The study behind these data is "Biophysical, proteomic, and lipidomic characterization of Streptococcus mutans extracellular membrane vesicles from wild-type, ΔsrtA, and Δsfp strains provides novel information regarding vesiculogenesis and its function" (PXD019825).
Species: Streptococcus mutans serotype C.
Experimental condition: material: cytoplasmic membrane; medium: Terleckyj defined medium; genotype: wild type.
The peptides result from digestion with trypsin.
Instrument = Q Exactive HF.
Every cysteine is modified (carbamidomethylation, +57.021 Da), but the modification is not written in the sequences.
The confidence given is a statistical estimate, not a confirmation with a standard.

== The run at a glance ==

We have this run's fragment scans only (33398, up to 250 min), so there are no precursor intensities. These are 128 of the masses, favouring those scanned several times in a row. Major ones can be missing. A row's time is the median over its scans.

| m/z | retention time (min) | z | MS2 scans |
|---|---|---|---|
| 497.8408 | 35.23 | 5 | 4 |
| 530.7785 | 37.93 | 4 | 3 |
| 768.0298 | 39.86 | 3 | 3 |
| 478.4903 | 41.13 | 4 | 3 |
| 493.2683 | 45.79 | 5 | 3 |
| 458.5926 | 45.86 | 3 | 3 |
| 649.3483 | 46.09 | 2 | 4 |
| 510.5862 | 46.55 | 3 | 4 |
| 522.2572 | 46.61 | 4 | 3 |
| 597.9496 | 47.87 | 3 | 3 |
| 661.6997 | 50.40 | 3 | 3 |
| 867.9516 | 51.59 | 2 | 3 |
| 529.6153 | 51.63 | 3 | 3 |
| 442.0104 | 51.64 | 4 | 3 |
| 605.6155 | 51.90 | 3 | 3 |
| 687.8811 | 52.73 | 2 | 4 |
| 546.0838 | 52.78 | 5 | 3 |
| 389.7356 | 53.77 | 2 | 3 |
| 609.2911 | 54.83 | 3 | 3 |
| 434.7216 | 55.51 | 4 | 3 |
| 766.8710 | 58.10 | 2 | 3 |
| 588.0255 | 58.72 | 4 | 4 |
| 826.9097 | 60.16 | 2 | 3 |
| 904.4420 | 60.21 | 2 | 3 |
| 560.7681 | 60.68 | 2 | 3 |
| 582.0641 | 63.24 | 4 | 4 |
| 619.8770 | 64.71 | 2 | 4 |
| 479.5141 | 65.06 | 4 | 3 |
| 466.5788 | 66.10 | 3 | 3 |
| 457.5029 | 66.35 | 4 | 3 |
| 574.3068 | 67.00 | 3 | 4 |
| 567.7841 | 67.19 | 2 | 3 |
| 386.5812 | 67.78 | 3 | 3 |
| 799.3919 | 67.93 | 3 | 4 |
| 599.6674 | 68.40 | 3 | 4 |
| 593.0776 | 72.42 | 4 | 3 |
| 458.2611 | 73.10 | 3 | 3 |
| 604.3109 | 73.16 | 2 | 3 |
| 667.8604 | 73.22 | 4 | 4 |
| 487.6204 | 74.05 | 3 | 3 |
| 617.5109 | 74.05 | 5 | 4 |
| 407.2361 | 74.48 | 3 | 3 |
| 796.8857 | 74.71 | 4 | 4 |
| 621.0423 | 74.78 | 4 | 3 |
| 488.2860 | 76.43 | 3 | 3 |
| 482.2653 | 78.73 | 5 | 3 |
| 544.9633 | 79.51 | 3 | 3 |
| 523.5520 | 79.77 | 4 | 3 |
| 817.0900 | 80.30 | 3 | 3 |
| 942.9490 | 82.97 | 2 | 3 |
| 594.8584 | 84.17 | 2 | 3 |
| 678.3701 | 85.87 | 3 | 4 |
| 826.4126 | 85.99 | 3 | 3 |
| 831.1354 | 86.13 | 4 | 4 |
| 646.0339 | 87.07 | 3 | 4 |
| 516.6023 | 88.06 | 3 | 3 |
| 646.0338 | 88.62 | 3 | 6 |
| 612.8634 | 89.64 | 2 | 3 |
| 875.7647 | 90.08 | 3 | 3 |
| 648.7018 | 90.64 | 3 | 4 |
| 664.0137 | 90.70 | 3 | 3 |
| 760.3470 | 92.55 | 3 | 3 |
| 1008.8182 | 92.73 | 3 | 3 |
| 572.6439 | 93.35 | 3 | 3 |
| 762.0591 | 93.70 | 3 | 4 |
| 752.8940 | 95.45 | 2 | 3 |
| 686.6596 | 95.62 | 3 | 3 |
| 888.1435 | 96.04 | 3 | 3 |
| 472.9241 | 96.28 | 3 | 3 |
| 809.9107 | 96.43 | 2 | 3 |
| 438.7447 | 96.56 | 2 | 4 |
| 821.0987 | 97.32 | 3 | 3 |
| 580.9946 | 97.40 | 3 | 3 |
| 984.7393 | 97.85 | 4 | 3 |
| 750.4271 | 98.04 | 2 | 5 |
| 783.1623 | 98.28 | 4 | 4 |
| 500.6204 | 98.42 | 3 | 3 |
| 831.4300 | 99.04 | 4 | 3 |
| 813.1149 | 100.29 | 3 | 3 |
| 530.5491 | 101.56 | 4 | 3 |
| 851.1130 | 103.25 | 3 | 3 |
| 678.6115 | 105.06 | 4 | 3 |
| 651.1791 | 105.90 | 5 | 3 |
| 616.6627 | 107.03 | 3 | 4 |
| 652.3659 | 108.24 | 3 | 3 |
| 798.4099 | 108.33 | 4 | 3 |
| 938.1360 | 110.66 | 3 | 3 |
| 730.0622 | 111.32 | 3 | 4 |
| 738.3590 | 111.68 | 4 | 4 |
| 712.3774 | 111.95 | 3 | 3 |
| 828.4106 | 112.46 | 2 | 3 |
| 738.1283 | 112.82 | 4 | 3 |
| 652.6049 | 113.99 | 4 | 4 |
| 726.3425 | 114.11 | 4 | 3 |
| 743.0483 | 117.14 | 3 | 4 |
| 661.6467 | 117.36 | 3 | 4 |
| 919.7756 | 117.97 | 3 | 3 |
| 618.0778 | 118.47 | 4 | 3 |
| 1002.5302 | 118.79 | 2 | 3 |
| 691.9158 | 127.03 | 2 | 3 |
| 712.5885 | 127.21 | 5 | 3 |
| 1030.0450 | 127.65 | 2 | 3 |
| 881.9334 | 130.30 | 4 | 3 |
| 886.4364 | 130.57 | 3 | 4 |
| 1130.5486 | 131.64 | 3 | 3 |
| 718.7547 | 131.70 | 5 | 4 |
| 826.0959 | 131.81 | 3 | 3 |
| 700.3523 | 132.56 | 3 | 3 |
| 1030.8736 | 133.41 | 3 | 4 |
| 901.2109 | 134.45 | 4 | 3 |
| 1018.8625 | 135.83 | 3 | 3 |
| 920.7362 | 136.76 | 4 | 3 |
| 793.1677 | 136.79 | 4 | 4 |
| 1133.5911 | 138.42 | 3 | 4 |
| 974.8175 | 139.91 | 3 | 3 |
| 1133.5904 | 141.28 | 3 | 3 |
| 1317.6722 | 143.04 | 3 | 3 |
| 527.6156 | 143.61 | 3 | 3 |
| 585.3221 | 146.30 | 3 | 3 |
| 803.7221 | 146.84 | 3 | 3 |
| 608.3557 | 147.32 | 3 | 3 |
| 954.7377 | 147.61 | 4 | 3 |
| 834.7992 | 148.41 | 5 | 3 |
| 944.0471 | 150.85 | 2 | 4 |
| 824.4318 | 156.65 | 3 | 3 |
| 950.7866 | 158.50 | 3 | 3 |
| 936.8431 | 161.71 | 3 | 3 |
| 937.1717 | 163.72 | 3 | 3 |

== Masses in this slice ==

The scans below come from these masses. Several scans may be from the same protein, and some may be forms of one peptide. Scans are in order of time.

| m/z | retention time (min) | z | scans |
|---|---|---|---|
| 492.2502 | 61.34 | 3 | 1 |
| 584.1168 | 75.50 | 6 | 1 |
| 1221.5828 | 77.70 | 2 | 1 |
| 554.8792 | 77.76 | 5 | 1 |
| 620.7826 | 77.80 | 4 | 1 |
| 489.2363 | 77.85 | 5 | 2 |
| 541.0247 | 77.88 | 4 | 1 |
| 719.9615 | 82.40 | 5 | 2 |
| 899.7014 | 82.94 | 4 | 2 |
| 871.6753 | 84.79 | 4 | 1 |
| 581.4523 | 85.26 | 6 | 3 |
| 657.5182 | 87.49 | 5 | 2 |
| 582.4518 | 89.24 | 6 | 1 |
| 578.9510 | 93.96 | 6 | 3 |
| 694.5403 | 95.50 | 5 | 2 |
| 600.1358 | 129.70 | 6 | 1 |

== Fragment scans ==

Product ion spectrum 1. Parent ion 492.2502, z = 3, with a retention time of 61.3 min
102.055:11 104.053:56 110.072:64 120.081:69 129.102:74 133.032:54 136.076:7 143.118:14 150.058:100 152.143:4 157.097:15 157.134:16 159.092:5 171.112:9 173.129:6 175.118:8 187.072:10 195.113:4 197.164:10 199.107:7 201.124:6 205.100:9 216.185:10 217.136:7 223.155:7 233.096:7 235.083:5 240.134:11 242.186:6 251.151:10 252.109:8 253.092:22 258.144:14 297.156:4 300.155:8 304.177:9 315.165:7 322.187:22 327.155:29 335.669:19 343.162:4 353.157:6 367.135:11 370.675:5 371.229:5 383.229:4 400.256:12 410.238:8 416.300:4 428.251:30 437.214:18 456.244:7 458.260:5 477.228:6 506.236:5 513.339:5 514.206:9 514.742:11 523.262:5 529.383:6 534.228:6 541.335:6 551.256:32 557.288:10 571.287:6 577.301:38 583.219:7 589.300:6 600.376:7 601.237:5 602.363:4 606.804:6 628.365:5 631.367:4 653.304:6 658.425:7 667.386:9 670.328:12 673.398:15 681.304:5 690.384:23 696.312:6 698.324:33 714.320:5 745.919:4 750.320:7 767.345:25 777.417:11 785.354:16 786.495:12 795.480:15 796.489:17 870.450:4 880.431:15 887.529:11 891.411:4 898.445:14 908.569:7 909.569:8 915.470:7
Labelled peaks: y1 at 150.058, imm(F) at 120.081, imm(H) at 110.072, imm(M) at 104.053, y5 at 577.301, b6 at 698.324, b5 at 551.256, internal-IKEG at 428.251, b7-H2O at 767.345, y6 at 690.384, b3 at 322.187, internal-HD at 253.092, b4 at 437.214, a2 at 157.134, b7 at 785.354, b8-H2O at 880.431, internal-GL-CO at 143.118, internal-KE at 258.144, b8 at 898.445, a6 at 670.328, imm(E) at 102.055, internal-HDN at 367.135, internal-KE-H2O at 240.134, y7 at 777.417, internal-EG at 187.072, internal-LH at 251.151, internal-HDNF at 514.206, internal-GL at 171.112, b3-H2O at 304.177, internal-EGL at 300.155, internal-LH-CO at 223.155, internal-KEG at 315.165, internal-SI-CO at 173.129, b5-NH3 at 534.228, b11(2+) at 606.804, internal-SI at 201.124, internal-IK at 242.186, b6-NH3 at 681.304, a5 at 523.262, internal-SIKE at 458.260, internal-IKE at 371.229, a8 at 870.450, internal-KEG-H2O at 297.156
Potential peptides:
1. ALHDNFSIKEGLM, almost certain

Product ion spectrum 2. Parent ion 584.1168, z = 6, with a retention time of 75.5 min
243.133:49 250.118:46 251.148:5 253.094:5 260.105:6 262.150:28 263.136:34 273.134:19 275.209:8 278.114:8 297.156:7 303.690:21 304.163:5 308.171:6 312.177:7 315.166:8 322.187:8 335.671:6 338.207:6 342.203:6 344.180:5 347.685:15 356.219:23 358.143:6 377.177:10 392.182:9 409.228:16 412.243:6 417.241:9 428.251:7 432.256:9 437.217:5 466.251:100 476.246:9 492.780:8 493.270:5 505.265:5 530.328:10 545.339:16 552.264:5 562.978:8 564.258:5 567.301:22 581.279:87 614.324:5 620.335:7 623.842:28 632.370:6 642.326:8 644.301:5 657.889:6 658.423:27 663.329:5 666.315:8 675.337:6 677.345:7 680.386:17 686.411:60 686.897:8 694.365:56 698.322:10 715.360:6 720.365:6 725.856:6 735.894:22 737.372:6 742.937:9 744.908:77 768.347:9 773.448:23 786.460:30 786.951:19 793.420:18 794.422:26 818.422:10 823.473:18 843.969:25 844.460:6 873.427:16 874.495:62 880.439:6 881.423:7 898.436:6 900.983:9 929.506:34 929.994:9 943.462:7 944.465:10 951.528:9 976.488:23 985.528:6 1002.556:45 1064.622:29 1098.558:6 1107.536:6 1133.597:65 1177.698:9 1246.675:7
Compared with scan 1, this peptide measures about 2024.93 Da heavier. Recurring here: that scan's b3, b4, b6 and b8.
Labelled peaks: y4 at 466.251, y5 at 581.279, y6 at 694.365, y7 at 793.420, y3 at 409.228, y6(2+) at 347.685, b6 at 698.322, b3 at 322.187, internal-KEG at 315.166, b17(3+) at 642.326, internal-KEG-H2O at 297.156, y2 at 312.177, internal-IKEG at 428.251, b8-NH3 at 881.423, y6-NH3 at 677.345, b8-H2O at 880.439, b8 at 898.436, b19(3+) at 720.365, y5-NH3 at 564.258, b9-NH3(2+) at 505.265, b4 at 437.217
Potential peptides:
1. ALHDNFSIKEGLM(+15.99)TTIHAYTGDQM(+15.99)VLDGPHR, highly likely

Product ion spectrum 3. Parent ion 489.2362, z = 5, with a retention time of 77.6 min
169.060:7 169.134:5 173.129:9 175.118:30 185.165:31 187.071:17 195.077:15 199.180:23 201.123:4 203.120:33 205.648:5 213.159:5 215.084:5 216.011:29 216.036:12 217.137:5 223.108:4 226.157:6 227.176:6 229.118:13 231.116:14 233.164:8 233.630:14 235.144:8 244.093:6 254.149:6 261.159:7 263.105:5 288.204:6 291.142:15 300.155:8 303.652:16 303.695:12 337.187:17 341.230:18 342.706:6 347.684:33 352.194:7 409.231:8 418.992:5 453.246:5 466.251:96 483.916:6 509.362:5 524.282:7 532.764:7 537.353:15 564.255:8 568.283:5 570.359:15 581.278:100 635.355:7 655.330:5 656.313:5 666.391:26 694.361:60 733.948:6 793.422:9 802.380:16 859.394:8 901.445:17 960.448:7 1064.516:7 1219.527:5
Against scan 2, this peptide measures about 1057.51 Da lighter. Shared peaks include that scan's y3, y4, y5, y6, y6(2+) and y7.
Labelled peaks: y5 at 581.278, y4 at 466.251, y6 at 694.361, y6(2+) at 347.684, internal-MV-CO at 203.120, internal-VL-CO at 185.165, y1 at 175.118, b2 at 187.071, y5(2+) at 291.142, internal-MV at 231.116, y4(2+) at 233.630, internal-LD at 229.118, y7 at 793.422, b3 at 300.155, y3 at 409.231, y5-NH3 at 564.255, b2-H2O at 169.060, internal-TIH at 352.194, internal-DQ at 244.093, internal-TTIH at 453.246, internal-VL at 213.159, internal-LD-CO at 201.123
Potential peptides:
1. EGLMTTIHAYTGDQMVLDGPHR, highly likely
Likely co-fragmented peptide: ARLPVELIYVEQFNHK, charge 4, m/z 489.77; its peaks: b3 at 341.230, b5 at 537.353, b6 at 666.391, y6 at 802.380, y7 at 901.445, y8 at 1064.516

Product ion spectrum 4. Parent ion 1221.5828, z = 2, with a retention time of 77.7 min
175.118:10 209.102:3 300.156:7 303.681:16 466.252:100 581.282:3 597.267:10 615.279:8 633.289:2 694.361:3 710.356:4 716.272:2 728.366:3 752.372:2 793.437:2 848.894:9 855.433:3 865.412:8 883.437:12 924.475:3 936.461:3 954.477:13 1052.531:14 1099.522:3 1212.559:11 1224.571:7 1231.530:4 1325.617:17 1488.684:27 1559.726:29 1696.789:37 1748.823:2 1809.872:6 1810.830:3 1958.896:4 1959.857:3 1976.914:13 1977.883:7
The same neutral mass as scan 3, in a different charge state and at about the same time. Recurring here: that scan's b3, y1, y4, y5, y6 and y7.
Labelled peaks: y4 at 466.252, y15 at 1696.789, y14 at 1559.726, y13 at 1488.684, y12 at 1325.617, y9 at 1052.531, b18 at 1976.914, b9 at 954.477, b8 at 883.437, precursor-H2O(2+) at 1212.559, y1 at 175.118, y15(2+) at 848.894, b8-H2O at 865.412, b6-H2O at 615.279, b3 at 300.156, y11 at 1224.571, y16 at 1809.872, b18-H2O at 1958.896, b9-H2O at 936.461, y5 at 581.282, b7-H2O at 728.366, y6 at 694.361, internal-HA at 209.102, b10-H2O at 1099.522, b18-NH3 at 1959.857, y8 at 924.475, b16 at 1748.823, b6 at 633.289, y7 at 793.437
Potential peptides:
1. EGLMTTIHAYTGDQMVLDGPHR, almost certain

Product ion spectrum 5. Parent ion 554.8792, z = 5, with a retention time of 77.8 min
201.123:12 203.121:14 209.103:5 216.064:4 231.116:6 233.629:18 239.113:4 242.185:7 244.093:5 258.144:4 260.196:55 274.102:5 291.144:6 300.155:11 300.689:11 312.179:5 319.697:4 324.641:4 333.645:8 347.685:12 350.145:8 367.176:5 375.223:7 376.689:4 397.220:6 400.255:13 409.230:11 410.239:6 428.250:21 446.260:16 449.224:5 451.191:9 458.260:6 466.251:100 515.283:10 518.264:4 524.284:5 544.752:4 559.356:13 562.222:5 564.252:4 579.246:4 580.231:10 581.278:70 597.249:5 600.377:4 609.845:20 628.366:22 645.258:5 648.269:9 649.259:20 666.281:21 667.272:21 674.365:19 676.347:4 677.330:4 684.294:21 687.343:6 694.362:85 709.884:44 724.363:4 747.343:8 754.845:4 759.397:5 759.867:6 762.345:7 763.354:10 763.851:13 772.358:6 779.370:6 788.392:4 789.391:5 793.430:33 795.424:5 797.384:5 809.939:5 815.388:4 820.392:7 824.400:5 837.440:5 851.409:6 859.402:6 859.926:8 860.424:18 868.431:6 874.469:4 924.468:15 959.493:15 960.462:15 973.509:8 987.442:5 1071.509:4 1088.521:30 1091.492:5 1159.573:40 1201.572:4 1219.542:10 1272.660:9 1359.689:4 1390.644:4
Compared with scan 4, this peptide measures about 328.21 Da heavier. Recurring here: scan 4's y4, y5, y6, y7 and y8. Moved by the same mass: that scan's b3 to 628.366 (b6 here).
Labelled peaks: y4 at 466.251, y6 at 694.362, y5 at 581.278, y7 at 793.430, b6 at 628.366, internal-IKEG at 428.250, y4(2+) at 233.629, y8 at 924.468, y6(2+) at 347.685, b2 at 201.123, y3 at 409.230, internal-EGL at 300.155, b5 at 515.283, b16(2+) at 859.926, y7(2+) at 397.220, b4 at 458.260, y5(2+) at 291.144, b16-NH3(2+) at 851.409, y4-NH3 at 449.224, y2 at 312.179, internal-TGD at 274.102, y6-H2O at 676.347, y5-NH3 at 564.252, b5(2+) at 258.144, y6-NH3 at 677.330
Potential peptides:
1. SIKEGLMTTIHAYTGDQMVLDGPHR, almost certain

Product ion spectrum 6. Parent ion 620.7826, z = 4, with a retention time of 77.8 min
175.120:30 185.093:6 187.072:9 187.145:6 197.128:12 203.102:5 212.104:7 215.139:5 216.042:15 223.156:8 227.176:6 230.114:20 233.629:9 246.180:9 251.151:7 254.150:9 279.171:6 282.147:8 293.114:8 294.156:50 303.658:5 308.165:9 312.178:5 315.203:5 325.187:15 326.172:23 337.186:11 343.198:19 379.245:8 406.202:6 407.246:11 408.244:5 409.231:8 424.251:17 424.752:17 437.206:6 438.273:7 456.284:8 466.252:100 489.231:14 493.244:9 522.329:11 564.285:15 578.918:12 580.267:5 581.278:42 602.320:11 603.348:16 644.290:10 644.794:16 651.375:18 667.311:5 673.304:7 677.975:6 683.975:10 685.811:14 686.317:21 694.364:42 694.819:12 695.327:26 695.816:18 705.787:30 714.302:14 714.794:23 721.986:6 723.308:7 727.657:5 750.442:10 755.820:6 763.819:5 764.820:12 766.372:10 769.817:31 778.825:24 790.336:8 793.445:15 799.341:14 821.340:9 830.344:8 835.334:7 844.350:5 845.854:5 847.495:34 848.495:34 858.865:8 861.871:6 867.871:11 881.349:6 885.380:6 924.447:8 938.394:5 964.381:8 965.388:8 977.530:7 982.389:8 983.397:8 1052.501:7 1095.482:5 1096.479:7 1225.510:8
Compared with scan 4, this peptide measures about 37.95 Da heavier. Shared peaks include that scan's y1, y4, y5 and y6. Moved by the same mass, divided by the ion's charge: scan 4's y15(2+) to 867.871.
Labelled peaks: y4 at 466.252, y6 at 694.364, y5 at 581.278, b14-H2O(2+) at 769.817, b13-H2O(2+) at 705.787, y1 at 175.120, b14(2+) at 778.825, b13(2+) at 714.794, y14(2+) at 799.341, y15(3+) at 578.918, y15(2+) at 867.871, y18(3+) at 683.975, y4(2+) at 233.629, b2 at 187.072, y15-H2O(2+) at 858.865, b3-H2O at 282.147, y3 at 409.231, y14-H2O(2+) at 790.336, b15-H2O(2+) at 835.334, b16-NH3(2+) at 885.380, y19(3+) at 727.657, y13(2+) at 763.819, y2 at 312.178, b15(2+) at 844.350
Potential peptides:
1. EGLMTTIHAYTGDQMVLDGPHR with a potassium ion in place of a proton (+37.956 Da); the site is not settled, highly likely

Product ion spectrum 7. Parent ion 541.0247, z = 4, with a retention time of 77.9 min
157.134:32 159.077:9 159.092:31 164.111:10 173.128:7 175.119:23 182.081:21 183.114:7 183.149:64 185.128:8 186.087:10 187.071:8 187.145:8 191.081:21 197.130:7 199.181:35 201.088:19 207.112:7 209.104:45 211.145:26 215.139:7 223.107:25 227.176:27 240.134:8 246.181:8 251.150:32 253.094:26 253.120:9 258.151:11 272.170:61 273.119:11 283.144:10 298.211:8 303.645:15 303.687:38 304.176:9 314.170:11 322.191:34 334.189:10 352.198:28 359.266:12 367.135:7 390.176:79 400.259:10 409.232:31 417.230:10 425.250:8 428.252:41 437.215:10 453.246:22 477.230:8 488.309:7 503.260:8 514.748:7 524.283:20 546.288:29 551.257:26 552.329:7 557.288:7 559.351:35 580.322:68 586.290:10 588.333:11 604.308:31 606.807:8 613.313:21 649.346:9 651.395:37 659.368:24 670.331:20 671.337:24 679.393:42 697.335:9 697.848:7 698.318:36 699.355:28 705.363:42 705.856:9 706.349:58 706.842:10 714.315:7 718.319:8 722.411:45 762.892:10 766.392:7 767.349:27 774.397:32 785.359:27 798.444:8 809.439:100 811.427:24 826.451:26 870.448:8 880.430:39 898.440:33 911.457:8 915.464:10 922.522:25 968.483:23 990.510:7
Relative to scan 1, the neutral mass is about 686.34 Da heavier. The peaks in common include that scan's b3, b4, b5, b6, b7, b8 and b11(2+).
Labelled peaks: y3 at 390.176, y6 at 705.363, internal-IKEG at 428.252, b8-H2O at 880.430, b6 at 698.318, b3 at 322.191, b8 at 898.440, a2 at 157.134, y5 at 604.308, internal-TIH at 352.198, b7 at 785.359, b7-H2O at 767.349, b5 at 551.257, internal-TTIH at 453.246, y1 at 182.081, a6 at 670.331, internal-TIH-H2O at 334.189, y5-H2O at 586.290, b4 at 437.215, b3-H2O at 304.176, y2 at 253.120, b11(2+) at 606.807, a8 at 870.448, y4 at 503.260, b2 at 185.128, y16-H2O(2+) at 911.457, b18(2+) at 990.510, internal-HDN at 367.135
Potential peptides:
1. ALHDNFSIKEGLMTTIHAY, almost certain

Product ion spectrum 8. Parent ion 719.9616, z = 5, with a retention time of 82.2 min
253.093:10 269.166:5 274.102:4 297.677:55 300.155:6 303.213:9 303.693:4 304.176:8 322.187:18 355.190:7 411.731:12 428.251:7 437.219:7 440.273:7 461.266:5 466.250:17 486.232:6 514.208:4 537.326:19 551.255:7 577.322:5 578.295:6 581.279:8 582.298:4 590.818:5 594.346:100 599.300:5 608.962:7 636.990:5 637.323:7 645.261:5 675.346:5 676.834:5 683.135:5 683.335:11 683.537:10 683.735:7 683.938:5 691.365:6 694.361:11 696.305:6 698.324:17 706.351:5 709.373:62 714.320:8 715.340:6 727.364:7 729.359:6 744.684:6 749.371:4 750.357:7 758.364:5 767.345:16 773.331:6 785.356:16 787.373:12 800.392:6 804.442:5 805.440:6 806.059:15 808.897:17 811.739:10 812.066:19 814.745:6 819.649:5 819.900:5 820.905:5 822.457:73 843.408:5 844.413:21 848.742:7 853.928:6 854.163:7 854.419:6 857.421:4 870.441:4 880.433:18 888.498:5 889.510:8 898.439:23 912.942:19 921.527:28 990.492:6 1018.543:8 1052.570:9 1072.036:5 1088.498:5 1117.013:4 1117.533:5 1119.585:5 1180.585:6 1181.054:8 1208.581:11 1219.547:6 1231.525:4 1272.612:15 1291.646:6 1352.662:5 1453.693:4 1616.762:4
Relative to scan 7, this peptide measures about 1434.70 Da heavier. Recurring here: scan 7's b3, b4, b5, b6, b7, b8 and b18(2+).
Labelled peaks: y5 at 594.346, y7 at 822.457, y6 at 709.373, y5(2+) at 297.677, y8 at 921.527, b8 at 898.439, y15(2+) at 844.413, y16(2+) at 912.942, y4 at 537.326, b8-H2O at 880.433, b3 at 322.187, b6 at 698.324, y14(2+) at 808.897, b7-H2O at 767.345, b7 at 785.356, b22(3+) at 806.059, b23(2+) at 1272.612, y7(2+) at 411.731, y30(5+) 13C at 683.335, b22(2+) at 1208.581, internal-HD at 253.093, y30(5+) 13C2 at 683.537, y9 at 1052.570, y2 at 303.213, b3-H2O at 304.176, y16(3+) at 608.962, y30(5+) 13C3 at 683.735, b17(3+) 13C at 637.323, b23(3+) at 848.742, b4 at 437.219, b5 at 551.255, y13(2+) at 727.364, y6(2+) at 355.190, y3 at 440.273, internal-IKEG at 428.251, b10(2+) at 578.295, y7-NH3 at 805.440, y6-H2O at 691.365, internal-EGL at 300.155, b18(2+) at 990.492, y8(2+) at 461.266, b17(3+) at 636.990, y4(2+) at 269.166, b15-H2O(2+) at 820.905, y10(2+) at 590.818, b19(2+) at 1072.036, y12(2+) at 676.834, y7-H2O at 804.442, y5-NH3 at 577.322, y30(5+) at 683.135, y12 at 1352.662, a8 at 870.441, y10-NH3(2+) at 582.298, internal-TGD at 274.102, y23(3+) at 857.421
Potential peptides:
1. ALHDNFSIKEGLMTTIHAYTGDQMVLDGPHRK, almost certain

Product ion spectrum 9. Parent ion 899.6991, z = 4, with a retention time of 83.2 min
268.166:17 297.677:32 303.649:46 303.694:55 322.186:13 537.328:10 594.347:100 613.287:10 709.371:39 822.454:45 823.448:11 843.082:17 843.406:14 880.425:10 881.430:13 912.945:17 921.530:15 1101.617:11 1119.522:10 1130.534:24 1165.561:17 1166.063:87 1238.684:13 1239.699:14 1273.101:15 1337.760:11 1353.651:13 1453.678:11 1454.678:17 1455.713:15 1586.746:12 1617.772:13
The same neutral mass as scan 8, at another charge. Shared peaks include scan 8's b3, y4, y5, y5(2+), y6, y7, y8 and y16(2+).
Labelled peaks: y5 at 594.347, y7 at 822.454, y6 at 709.371, y5(2+) at 297.677, y16(2+) at 912.945, y8 at 921.530, b3 at 322.186, b8-NH3 at 881.430, b8-H2O at 880.425, y4 at 537.328
Potential peptides:
1. ALHDNFSIKEGLMTTIHAYTGDQMVLDGPHRK, about even

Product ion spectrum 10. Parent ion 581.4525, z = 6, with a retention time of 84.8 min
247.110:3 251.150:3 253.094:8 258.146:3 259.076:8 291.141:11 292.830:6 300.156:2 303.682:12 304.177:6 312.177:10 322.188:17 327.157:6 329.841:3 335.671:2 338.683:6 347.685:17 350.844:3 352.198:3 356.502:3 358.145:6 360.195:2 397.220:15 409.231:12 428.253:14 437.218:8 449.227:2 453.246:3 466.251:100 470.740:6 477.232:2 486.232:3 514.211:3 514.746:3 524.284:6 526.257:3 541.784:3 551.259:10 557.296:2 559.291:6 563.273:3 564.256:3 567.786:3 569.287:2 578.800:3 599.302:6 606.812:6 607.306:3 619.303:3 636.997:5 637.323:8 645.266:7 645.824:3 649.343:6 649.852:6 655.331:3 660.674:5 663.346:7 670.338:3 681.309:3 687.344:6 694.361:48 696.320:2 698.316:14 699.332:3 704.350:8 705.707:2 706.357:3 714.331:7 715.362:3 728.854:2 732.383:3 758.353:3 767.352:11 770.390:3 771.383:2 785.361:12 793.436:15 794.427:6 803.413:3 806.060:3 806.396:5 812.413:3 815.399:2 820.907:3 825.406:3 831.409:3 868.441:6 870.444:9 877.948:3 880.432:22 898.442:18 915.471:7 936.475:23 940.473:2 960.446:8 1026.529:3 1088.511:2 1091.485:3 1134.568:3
Relative to scan 2, this peptide measures about 15.99 Da lighter. The peaks in common include scan 2's b6, b8, y2, y3, y4, y6, y6(2+) and y7. Shifted by that mass, divided by the ion's charge: scan 2's b17(3+) to 636.997.
Labelled peaks: y4 at 466.251, y6 at 694.361, b8-H2O at 880.432, b8 at 898.442, b3 at 322.188, y6(2+) at 347.685, y7(2+) at 397.220, y7 at 793.436, b6 at 698.316, internal-IKEG at 428.253, y3 at 409.231, b7 at 785.361, b7-H2O at 767.352, y5(2+) at 291.141, y2 at 312.177, b5 at 551.259, a8 at 870.444, internal-HD at 253.094, b4 at 437.218, b12(2+) at 663.346, y6-H2O(2+) at 338.683, b11(2+) at 606.812, y8(2+) at 470.740, b3-H2O at 304.177, b22(3+) 13C at 806.396, b18(3+) at 660.674, b17(3+) at 636.997, y5-NH3 at 564.256, internal-LH at 251.150, y5-H2O at 563.273, y9-NH3(2+) at 526.257, b9 at 1026.529, b16-NH3(2+) at 877.948, internal-M(+15.99)V at 247.110, b22(3+) at 806.060, b14-H2O(2+) at 770.390, b15-H2O(2+) at 820.907, internal-TTIH at 453.246, internal-TIH at 352.198, internal-KE at 258.146, b6-NH3 at 681.309, internal-EGL at 300.156, b13(2+) at 728.854, y8 at 940.473, internal-M(+15.99)VL at 360.195, b10-H2O(2+) at 569.287, y4-NH3 at 449.227
Potential peptides:
1. ALHDNFSIKEGLMTTIHAYTGDQM(+15.99)VLDGPHR, more likely than not
2. ALHDNFSIKEGLM(+15.99)TTIHAYTGDQMVLDGPHR, less likely

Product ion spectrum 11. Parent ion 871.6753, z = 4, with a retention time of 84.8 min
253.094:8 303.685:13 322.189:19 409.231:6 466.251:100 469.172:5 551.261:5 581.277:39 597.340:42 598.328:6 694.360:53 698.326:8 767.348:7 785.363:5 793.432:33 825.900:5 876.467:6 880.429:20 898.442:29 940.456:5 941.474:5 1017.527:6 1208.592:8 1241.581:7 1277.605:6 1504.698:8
Against scan 2, the neutral mass is about 15.99 Da lighter. Recurring here: that scan's b3, b6, b8, y3, y4, y5, y6 and y7.
Labelled peaks: y4 at 466.251, y6 at 694.360, y5 at 581.277, y7 at 793.432, b8 at 898.442, b8-H2O at 880.429, b3 at 322.189, b22(2+) at 1208.592, b6 at 698.326, internal-HD at 253.094, y13 at 1504.698, b7-H2O at 767.348, y8-CH4SO at 876.467, y3 at 409.231, b5 at 551.261, y8 at 940.456, b7 at 785.363
Potential peptides:
1. ALHDNFSIKEGLMTTIHAYTGDQM(+15.99)VLDGPHR, about even
2. ALHDNFSIKEGLM(+15.99)TTIHAYTGDQMVLDGPHR, less likely

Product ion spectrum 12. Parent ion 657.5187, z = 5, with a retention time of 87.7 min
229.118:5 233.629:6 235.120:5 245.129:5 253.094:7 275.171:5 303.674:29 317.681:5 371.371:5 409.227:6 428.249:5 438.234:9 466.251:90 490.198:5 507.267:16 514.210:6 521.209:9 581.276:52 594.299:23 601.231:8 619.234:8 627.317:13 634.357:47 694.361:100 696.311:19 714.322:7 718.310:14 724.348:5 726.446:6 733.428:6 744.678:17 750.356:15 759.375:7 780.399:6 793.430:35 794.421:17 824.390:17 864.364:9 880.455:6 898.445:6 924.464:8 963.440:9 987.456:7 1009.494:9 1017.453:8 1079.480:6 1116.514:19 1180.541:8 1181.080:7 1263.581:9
Compared with scan 5, this peptide measures about 513.20 Da heavier. The peaks in common include scan 5's y3, y4, y4(2+), y5, y6, y7 and y8. Moved by the same mass, divided by the ion's charge: scan 5's b2 to 714.322 (b6 here), b16(2+) to 1116.514 (b20(2+) here).
Labelled peaks: y6 at 694.361, y4 at 466.251, y5 at 581.276, y7 at 793.430, b6-H2O at 696.311, b20(2+) at 1116.514, b7-H2O at 824.390, b20(3+) at 744.678, b21(2+) at 1180.541, y8 at 924.464, b5 at 601.231, b6 at 714.322, b2 at 253.094, y4(2+) at 233.629, y3 at 409.227, b16(2+) at 898.445, b4 at 514.210, internal-IKEG at 428.249, internal-PH at 235.120, internal-LM at 245.129, internal-LD at 229.118
Potential peptides:
1. HDNFSIKEGLMTTIHAYTGDQMVLDGPHR, highly likely

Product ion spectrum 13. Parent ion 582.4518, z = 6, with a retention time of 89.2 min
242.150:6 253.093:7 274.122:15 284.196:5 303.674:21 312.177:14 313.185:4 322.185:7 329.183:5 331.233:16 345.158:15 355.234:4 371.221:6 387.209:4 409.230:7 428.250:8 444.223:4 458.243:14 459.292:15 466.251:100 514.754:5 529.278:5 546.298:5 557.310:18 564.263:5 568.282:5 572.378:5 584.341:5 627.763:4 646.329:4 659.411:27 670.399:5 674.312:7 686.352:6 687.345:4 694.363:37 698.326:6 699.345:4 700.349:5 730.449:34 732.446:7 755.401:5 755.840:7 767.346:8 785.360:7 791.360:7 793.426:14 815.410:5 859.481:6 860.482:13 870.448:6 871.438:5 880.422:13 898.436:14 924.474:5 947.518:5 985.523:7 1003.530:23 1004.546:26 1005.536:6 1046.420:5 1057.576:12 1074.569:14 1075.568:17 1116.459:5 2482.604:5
Labelled peaks: y4 at 466.251, y6 at 694.363, y7 at 793.426, b8 at 898.436, y2 at 312.177, b8-H2O at 880.422, internal-IKEG at 428.250, b7-H2O at 767.346, y13(2+) at 755.840, b7 at 785.360, y12(2+) at 674.312, b3 at 322.185, y14(2+) at 791.360, y3 at 409.230, b6 at 698.326, a8 at 870.448, y8 at 924.474, y5-NH3 at 564.263
Potential peptides:
1. ALHDNFSIKEGLMTTIHAYTGDQMVLDGPHR with a sodium ion in place of a proton (+21.982 Da) (unlocalised), about even

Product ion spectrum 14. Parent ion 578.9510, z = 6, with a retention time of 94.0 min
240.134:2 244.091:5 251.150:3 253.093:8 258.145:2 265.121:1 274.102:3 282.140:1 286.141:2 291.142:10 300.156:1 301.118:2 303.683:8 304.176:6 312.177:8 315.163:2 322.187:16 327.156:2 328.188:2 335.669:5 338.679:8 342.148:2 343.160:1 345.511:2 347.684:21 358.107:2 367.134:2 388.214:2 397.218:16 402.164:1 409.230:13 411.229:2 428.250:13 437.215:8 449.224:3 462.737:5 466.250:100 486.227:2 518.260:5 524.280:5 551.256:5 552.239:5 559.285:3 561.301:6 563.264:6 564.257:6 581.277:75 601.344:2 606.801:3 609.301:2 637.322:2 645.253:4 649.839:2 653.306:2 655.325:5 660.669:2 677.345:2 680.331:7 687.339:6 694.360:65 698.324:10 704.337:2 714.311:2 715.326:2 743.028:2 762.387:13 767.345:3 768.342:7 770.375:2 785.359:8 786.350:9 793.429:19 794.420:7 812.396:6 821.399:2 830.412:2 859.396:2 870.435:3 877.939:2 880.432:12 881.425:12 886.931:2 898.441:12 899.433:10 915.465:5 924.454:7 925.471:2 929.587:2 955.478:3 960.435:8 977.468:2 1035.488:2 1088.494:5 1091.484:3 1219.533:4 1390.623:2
Labelled peaks: y4 at 466.250, y5 at 581.277, y6 at 694.360, y6(2+) at 347.684, y7 at 793.429, b3 at 322.187, y7(2+) at 397.218, internal-IKEG at 428.250, y3 at 409.230, b8-H2O at 880.432, b8 at 898.441, y5(2+) at 291.142, b6 at 698.324, y6-H2O(2+) at 338.679, b4 at 437.215, y2 at 312.177, b7 at 785.359, internal-HD at 253.093, b7-H2O 13C at 768.342, y5-H2O at 563.264, b3-H2O at 304.176, b5 at 551.256, internal-DQ at 244.091, y8(2+) at 462.737, y4-NH3 at 449.224, internal-LH at 251.150, internal-TGD at 274.102, b11(2+) at 606.801, b7-H2O at 767.345, b15-NH3(2+) at 821.399, b16-NH3(2+) at 877.939, b18(3+) at 660.669, b14-H2O(2+) at 770.375, internal-HDN at 367.134, internal-KE at 258.145, internal-KEG at 315.163, internal-VLD at 328.188, internal-KE-H2O at 240.134, y7-H2O(2+) at 388.214, internal-LDG at 286.141, internal-EGL at 300.156, y5-H2O(2+) at 282.140
Potential peptides:
1. ALHDNFSIKEGLMTTIHAYTGDQMVLDGPHR as its M+1 isotope, less likely
2. ALHDNFSIKEGLMTTIHAYTGDQ(+0.98)MVLDGPHR, less likely

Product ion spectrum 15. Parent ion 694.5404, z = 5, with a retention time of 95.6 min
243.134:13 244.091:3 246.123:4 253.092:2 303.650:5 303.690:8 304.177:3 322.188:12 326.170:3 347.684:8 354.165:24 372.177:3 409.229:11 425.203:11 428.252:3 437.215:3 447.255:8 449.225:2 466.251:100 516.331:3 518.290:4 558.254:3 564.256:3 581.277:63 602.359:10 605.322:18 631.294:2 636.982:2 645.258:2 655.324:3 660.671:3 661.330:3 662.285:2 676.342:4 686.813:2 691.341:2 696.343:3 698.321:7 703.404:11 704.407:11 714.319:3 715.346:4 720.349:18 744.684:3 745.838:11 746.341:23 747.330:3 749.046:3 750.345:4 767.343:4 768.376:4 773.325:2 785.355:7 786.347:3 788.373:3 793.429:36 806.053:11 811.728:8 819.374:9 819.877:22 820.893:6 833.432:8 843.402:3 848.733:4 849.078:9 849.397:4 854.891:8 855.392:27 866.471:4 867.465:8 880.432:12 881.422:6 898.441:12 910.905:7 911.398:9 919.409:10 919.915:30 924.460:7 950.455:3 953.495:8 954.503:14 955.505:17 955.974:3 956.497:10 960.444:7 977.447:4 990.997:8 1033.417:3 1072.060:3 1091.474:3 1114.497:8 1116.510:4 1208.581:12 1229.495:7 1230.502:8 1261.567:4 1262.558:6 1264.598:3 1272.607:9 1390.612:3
Labelled peaks: y4 at 466.251, y5 at 581.277, y7 at 793.429, b13-NH3(2+) at 720.349, b8 at 898.441, b3 at 322.188, b22(2+) at 1208.581, b8-H2O at 880.432, b22(3+) at 806.053, y3 at 409.229, b23(2+) at 1272.607, y6(2+) at 347.684, b7 at 785.355, y8 at 924.460, b6 at 698.321, b8-NH3 at 881.422, b7-H2O at 767.343, y6-H2O at 676.342, b23(3+) at 848.733, internal-IKEG at 428.252, b18(3+) at 660.671, b4 at 437.215, internal-DQ at 244.091, b3-H2O at 304.177, y5-NH3 at 564.256, b17(3+) at 636.982, y4-NH3 at 449.225, internal-HD at 253.092
Potential peptides:
1. ALHDNFSIKEGLMTTIHAYTGDQMVLDGPHR as its M+1 isotope, highly likely

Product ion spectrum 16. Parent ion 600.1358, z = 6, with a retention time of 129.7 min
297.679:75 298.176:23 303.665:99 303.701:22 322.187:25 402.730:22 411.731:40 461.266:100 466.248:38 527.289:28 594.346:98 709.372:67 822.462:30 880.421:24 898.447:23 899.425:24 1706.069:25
Same neutral mass as scan 8, in a different charge state, but 48 min later. Shared peaks include scan 8's b3, b8, y5, y5(2+), y6, y7, y7(2+) and y8(2+).
Labelled peaks: y8(2+) at 461.266, y5 at 594.346, y5(2+) at 297.679, y6 at 709.372, y7(2+) at 411.731, y7 at 822.462, b3 at 322.187, b8-H2O at 880.421, b8 at 898.447, y7-H2O(2+) at 402.730
Potential peptides:
1. ALHDNFSIKEGLMTTIHAYTGDQMVLDGPHRK, about even

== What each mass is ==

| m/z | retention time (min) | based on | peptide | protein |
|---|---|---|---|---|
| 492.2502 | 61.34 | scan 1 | ALHDNFSIKEGLM | gapC |
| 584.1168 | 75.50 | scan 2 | ALHDNFSIKEGLM(+15.99)TTIHAYTGDQM(+15.99)VLDGPHR | gapC |
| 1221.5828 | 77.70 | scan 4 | EGLMTTIHAYTGDQMVLDGPHR | gapC |
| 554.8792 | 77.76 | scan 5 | SIKEGLMTTIHAYTGDQMVLDGPHR | gapC |
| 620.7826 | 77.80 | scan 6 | EGLMTTIHAYTGDQMVLDGPHR, carrying a potassium ion in place of a proton (+37.956 Da) at an undetermined site | gapC |
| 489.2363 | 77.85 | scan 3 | EGLMTTIHAYTGDQMVLDGPHR | gapC |
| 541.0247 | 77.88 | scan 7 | ALHDNFSIKEGLMTTIHAY | gapC |
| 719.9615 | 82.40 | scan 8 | ALHDNFSIKEGLMTTIHAYTGDQMVLDGPHRK | gapC |
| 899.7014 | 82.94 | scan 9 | ALHDNFSIKEGLMTTIHAYTGDQMVLDGPHRK (uncertain) | gapC, if the peptide is right |
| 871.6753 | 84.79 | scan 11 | ALHDNFSIKEGLMTTIHAYTGDQM(+15.99)VLDGPHR (site uncertain) | gapC |
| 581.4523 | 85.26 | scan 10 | ALHDNFSIKEGLMTTIHAYTGDQM(+15.99)VLDGPHR (site uncertain) | gapC |
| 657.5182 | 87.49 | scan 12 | HDNFSIKEGLMTTIHAYTGDQMVLDGPHR | gapC |
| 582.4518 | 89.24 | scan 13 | ALHDNFSIKEGLMTTIHAYTGDQMVLDGPHR + a sodium ion in place of a proton (+21.982 Da) (site open) (only a guess) | gapC, if the peptide is right |
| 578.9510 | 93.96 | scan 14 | ALHDNFSIKEGLMTTIHAYTGDQMVLDGPHR as its M+1 isotope (only a guess) | gapC, if the peptide is right |
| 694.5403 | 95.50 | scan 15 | ALHDNFSIKEGLMTTIHAYTGDQMVLDGPHR as its M+1 isotope | gapC |
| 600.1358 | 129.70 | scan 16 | ALHDNFSIKEGLMTTIHAYTGDQMVLDGPHRK (uncertain) | gapC, if the peptide is right |

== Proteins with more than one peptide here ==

- Scans 1, 2, 3, 4, 5, 6, 7, 8, 10, 11, 12 and 15: 7 peptides of Glyceraldehyde-3-phosphate dehydrogenase (gapC, Q8DVV3). These scans cover residues 164-195 of its 337 residues. Scans 9, 13, 14 and 16 may belong here too.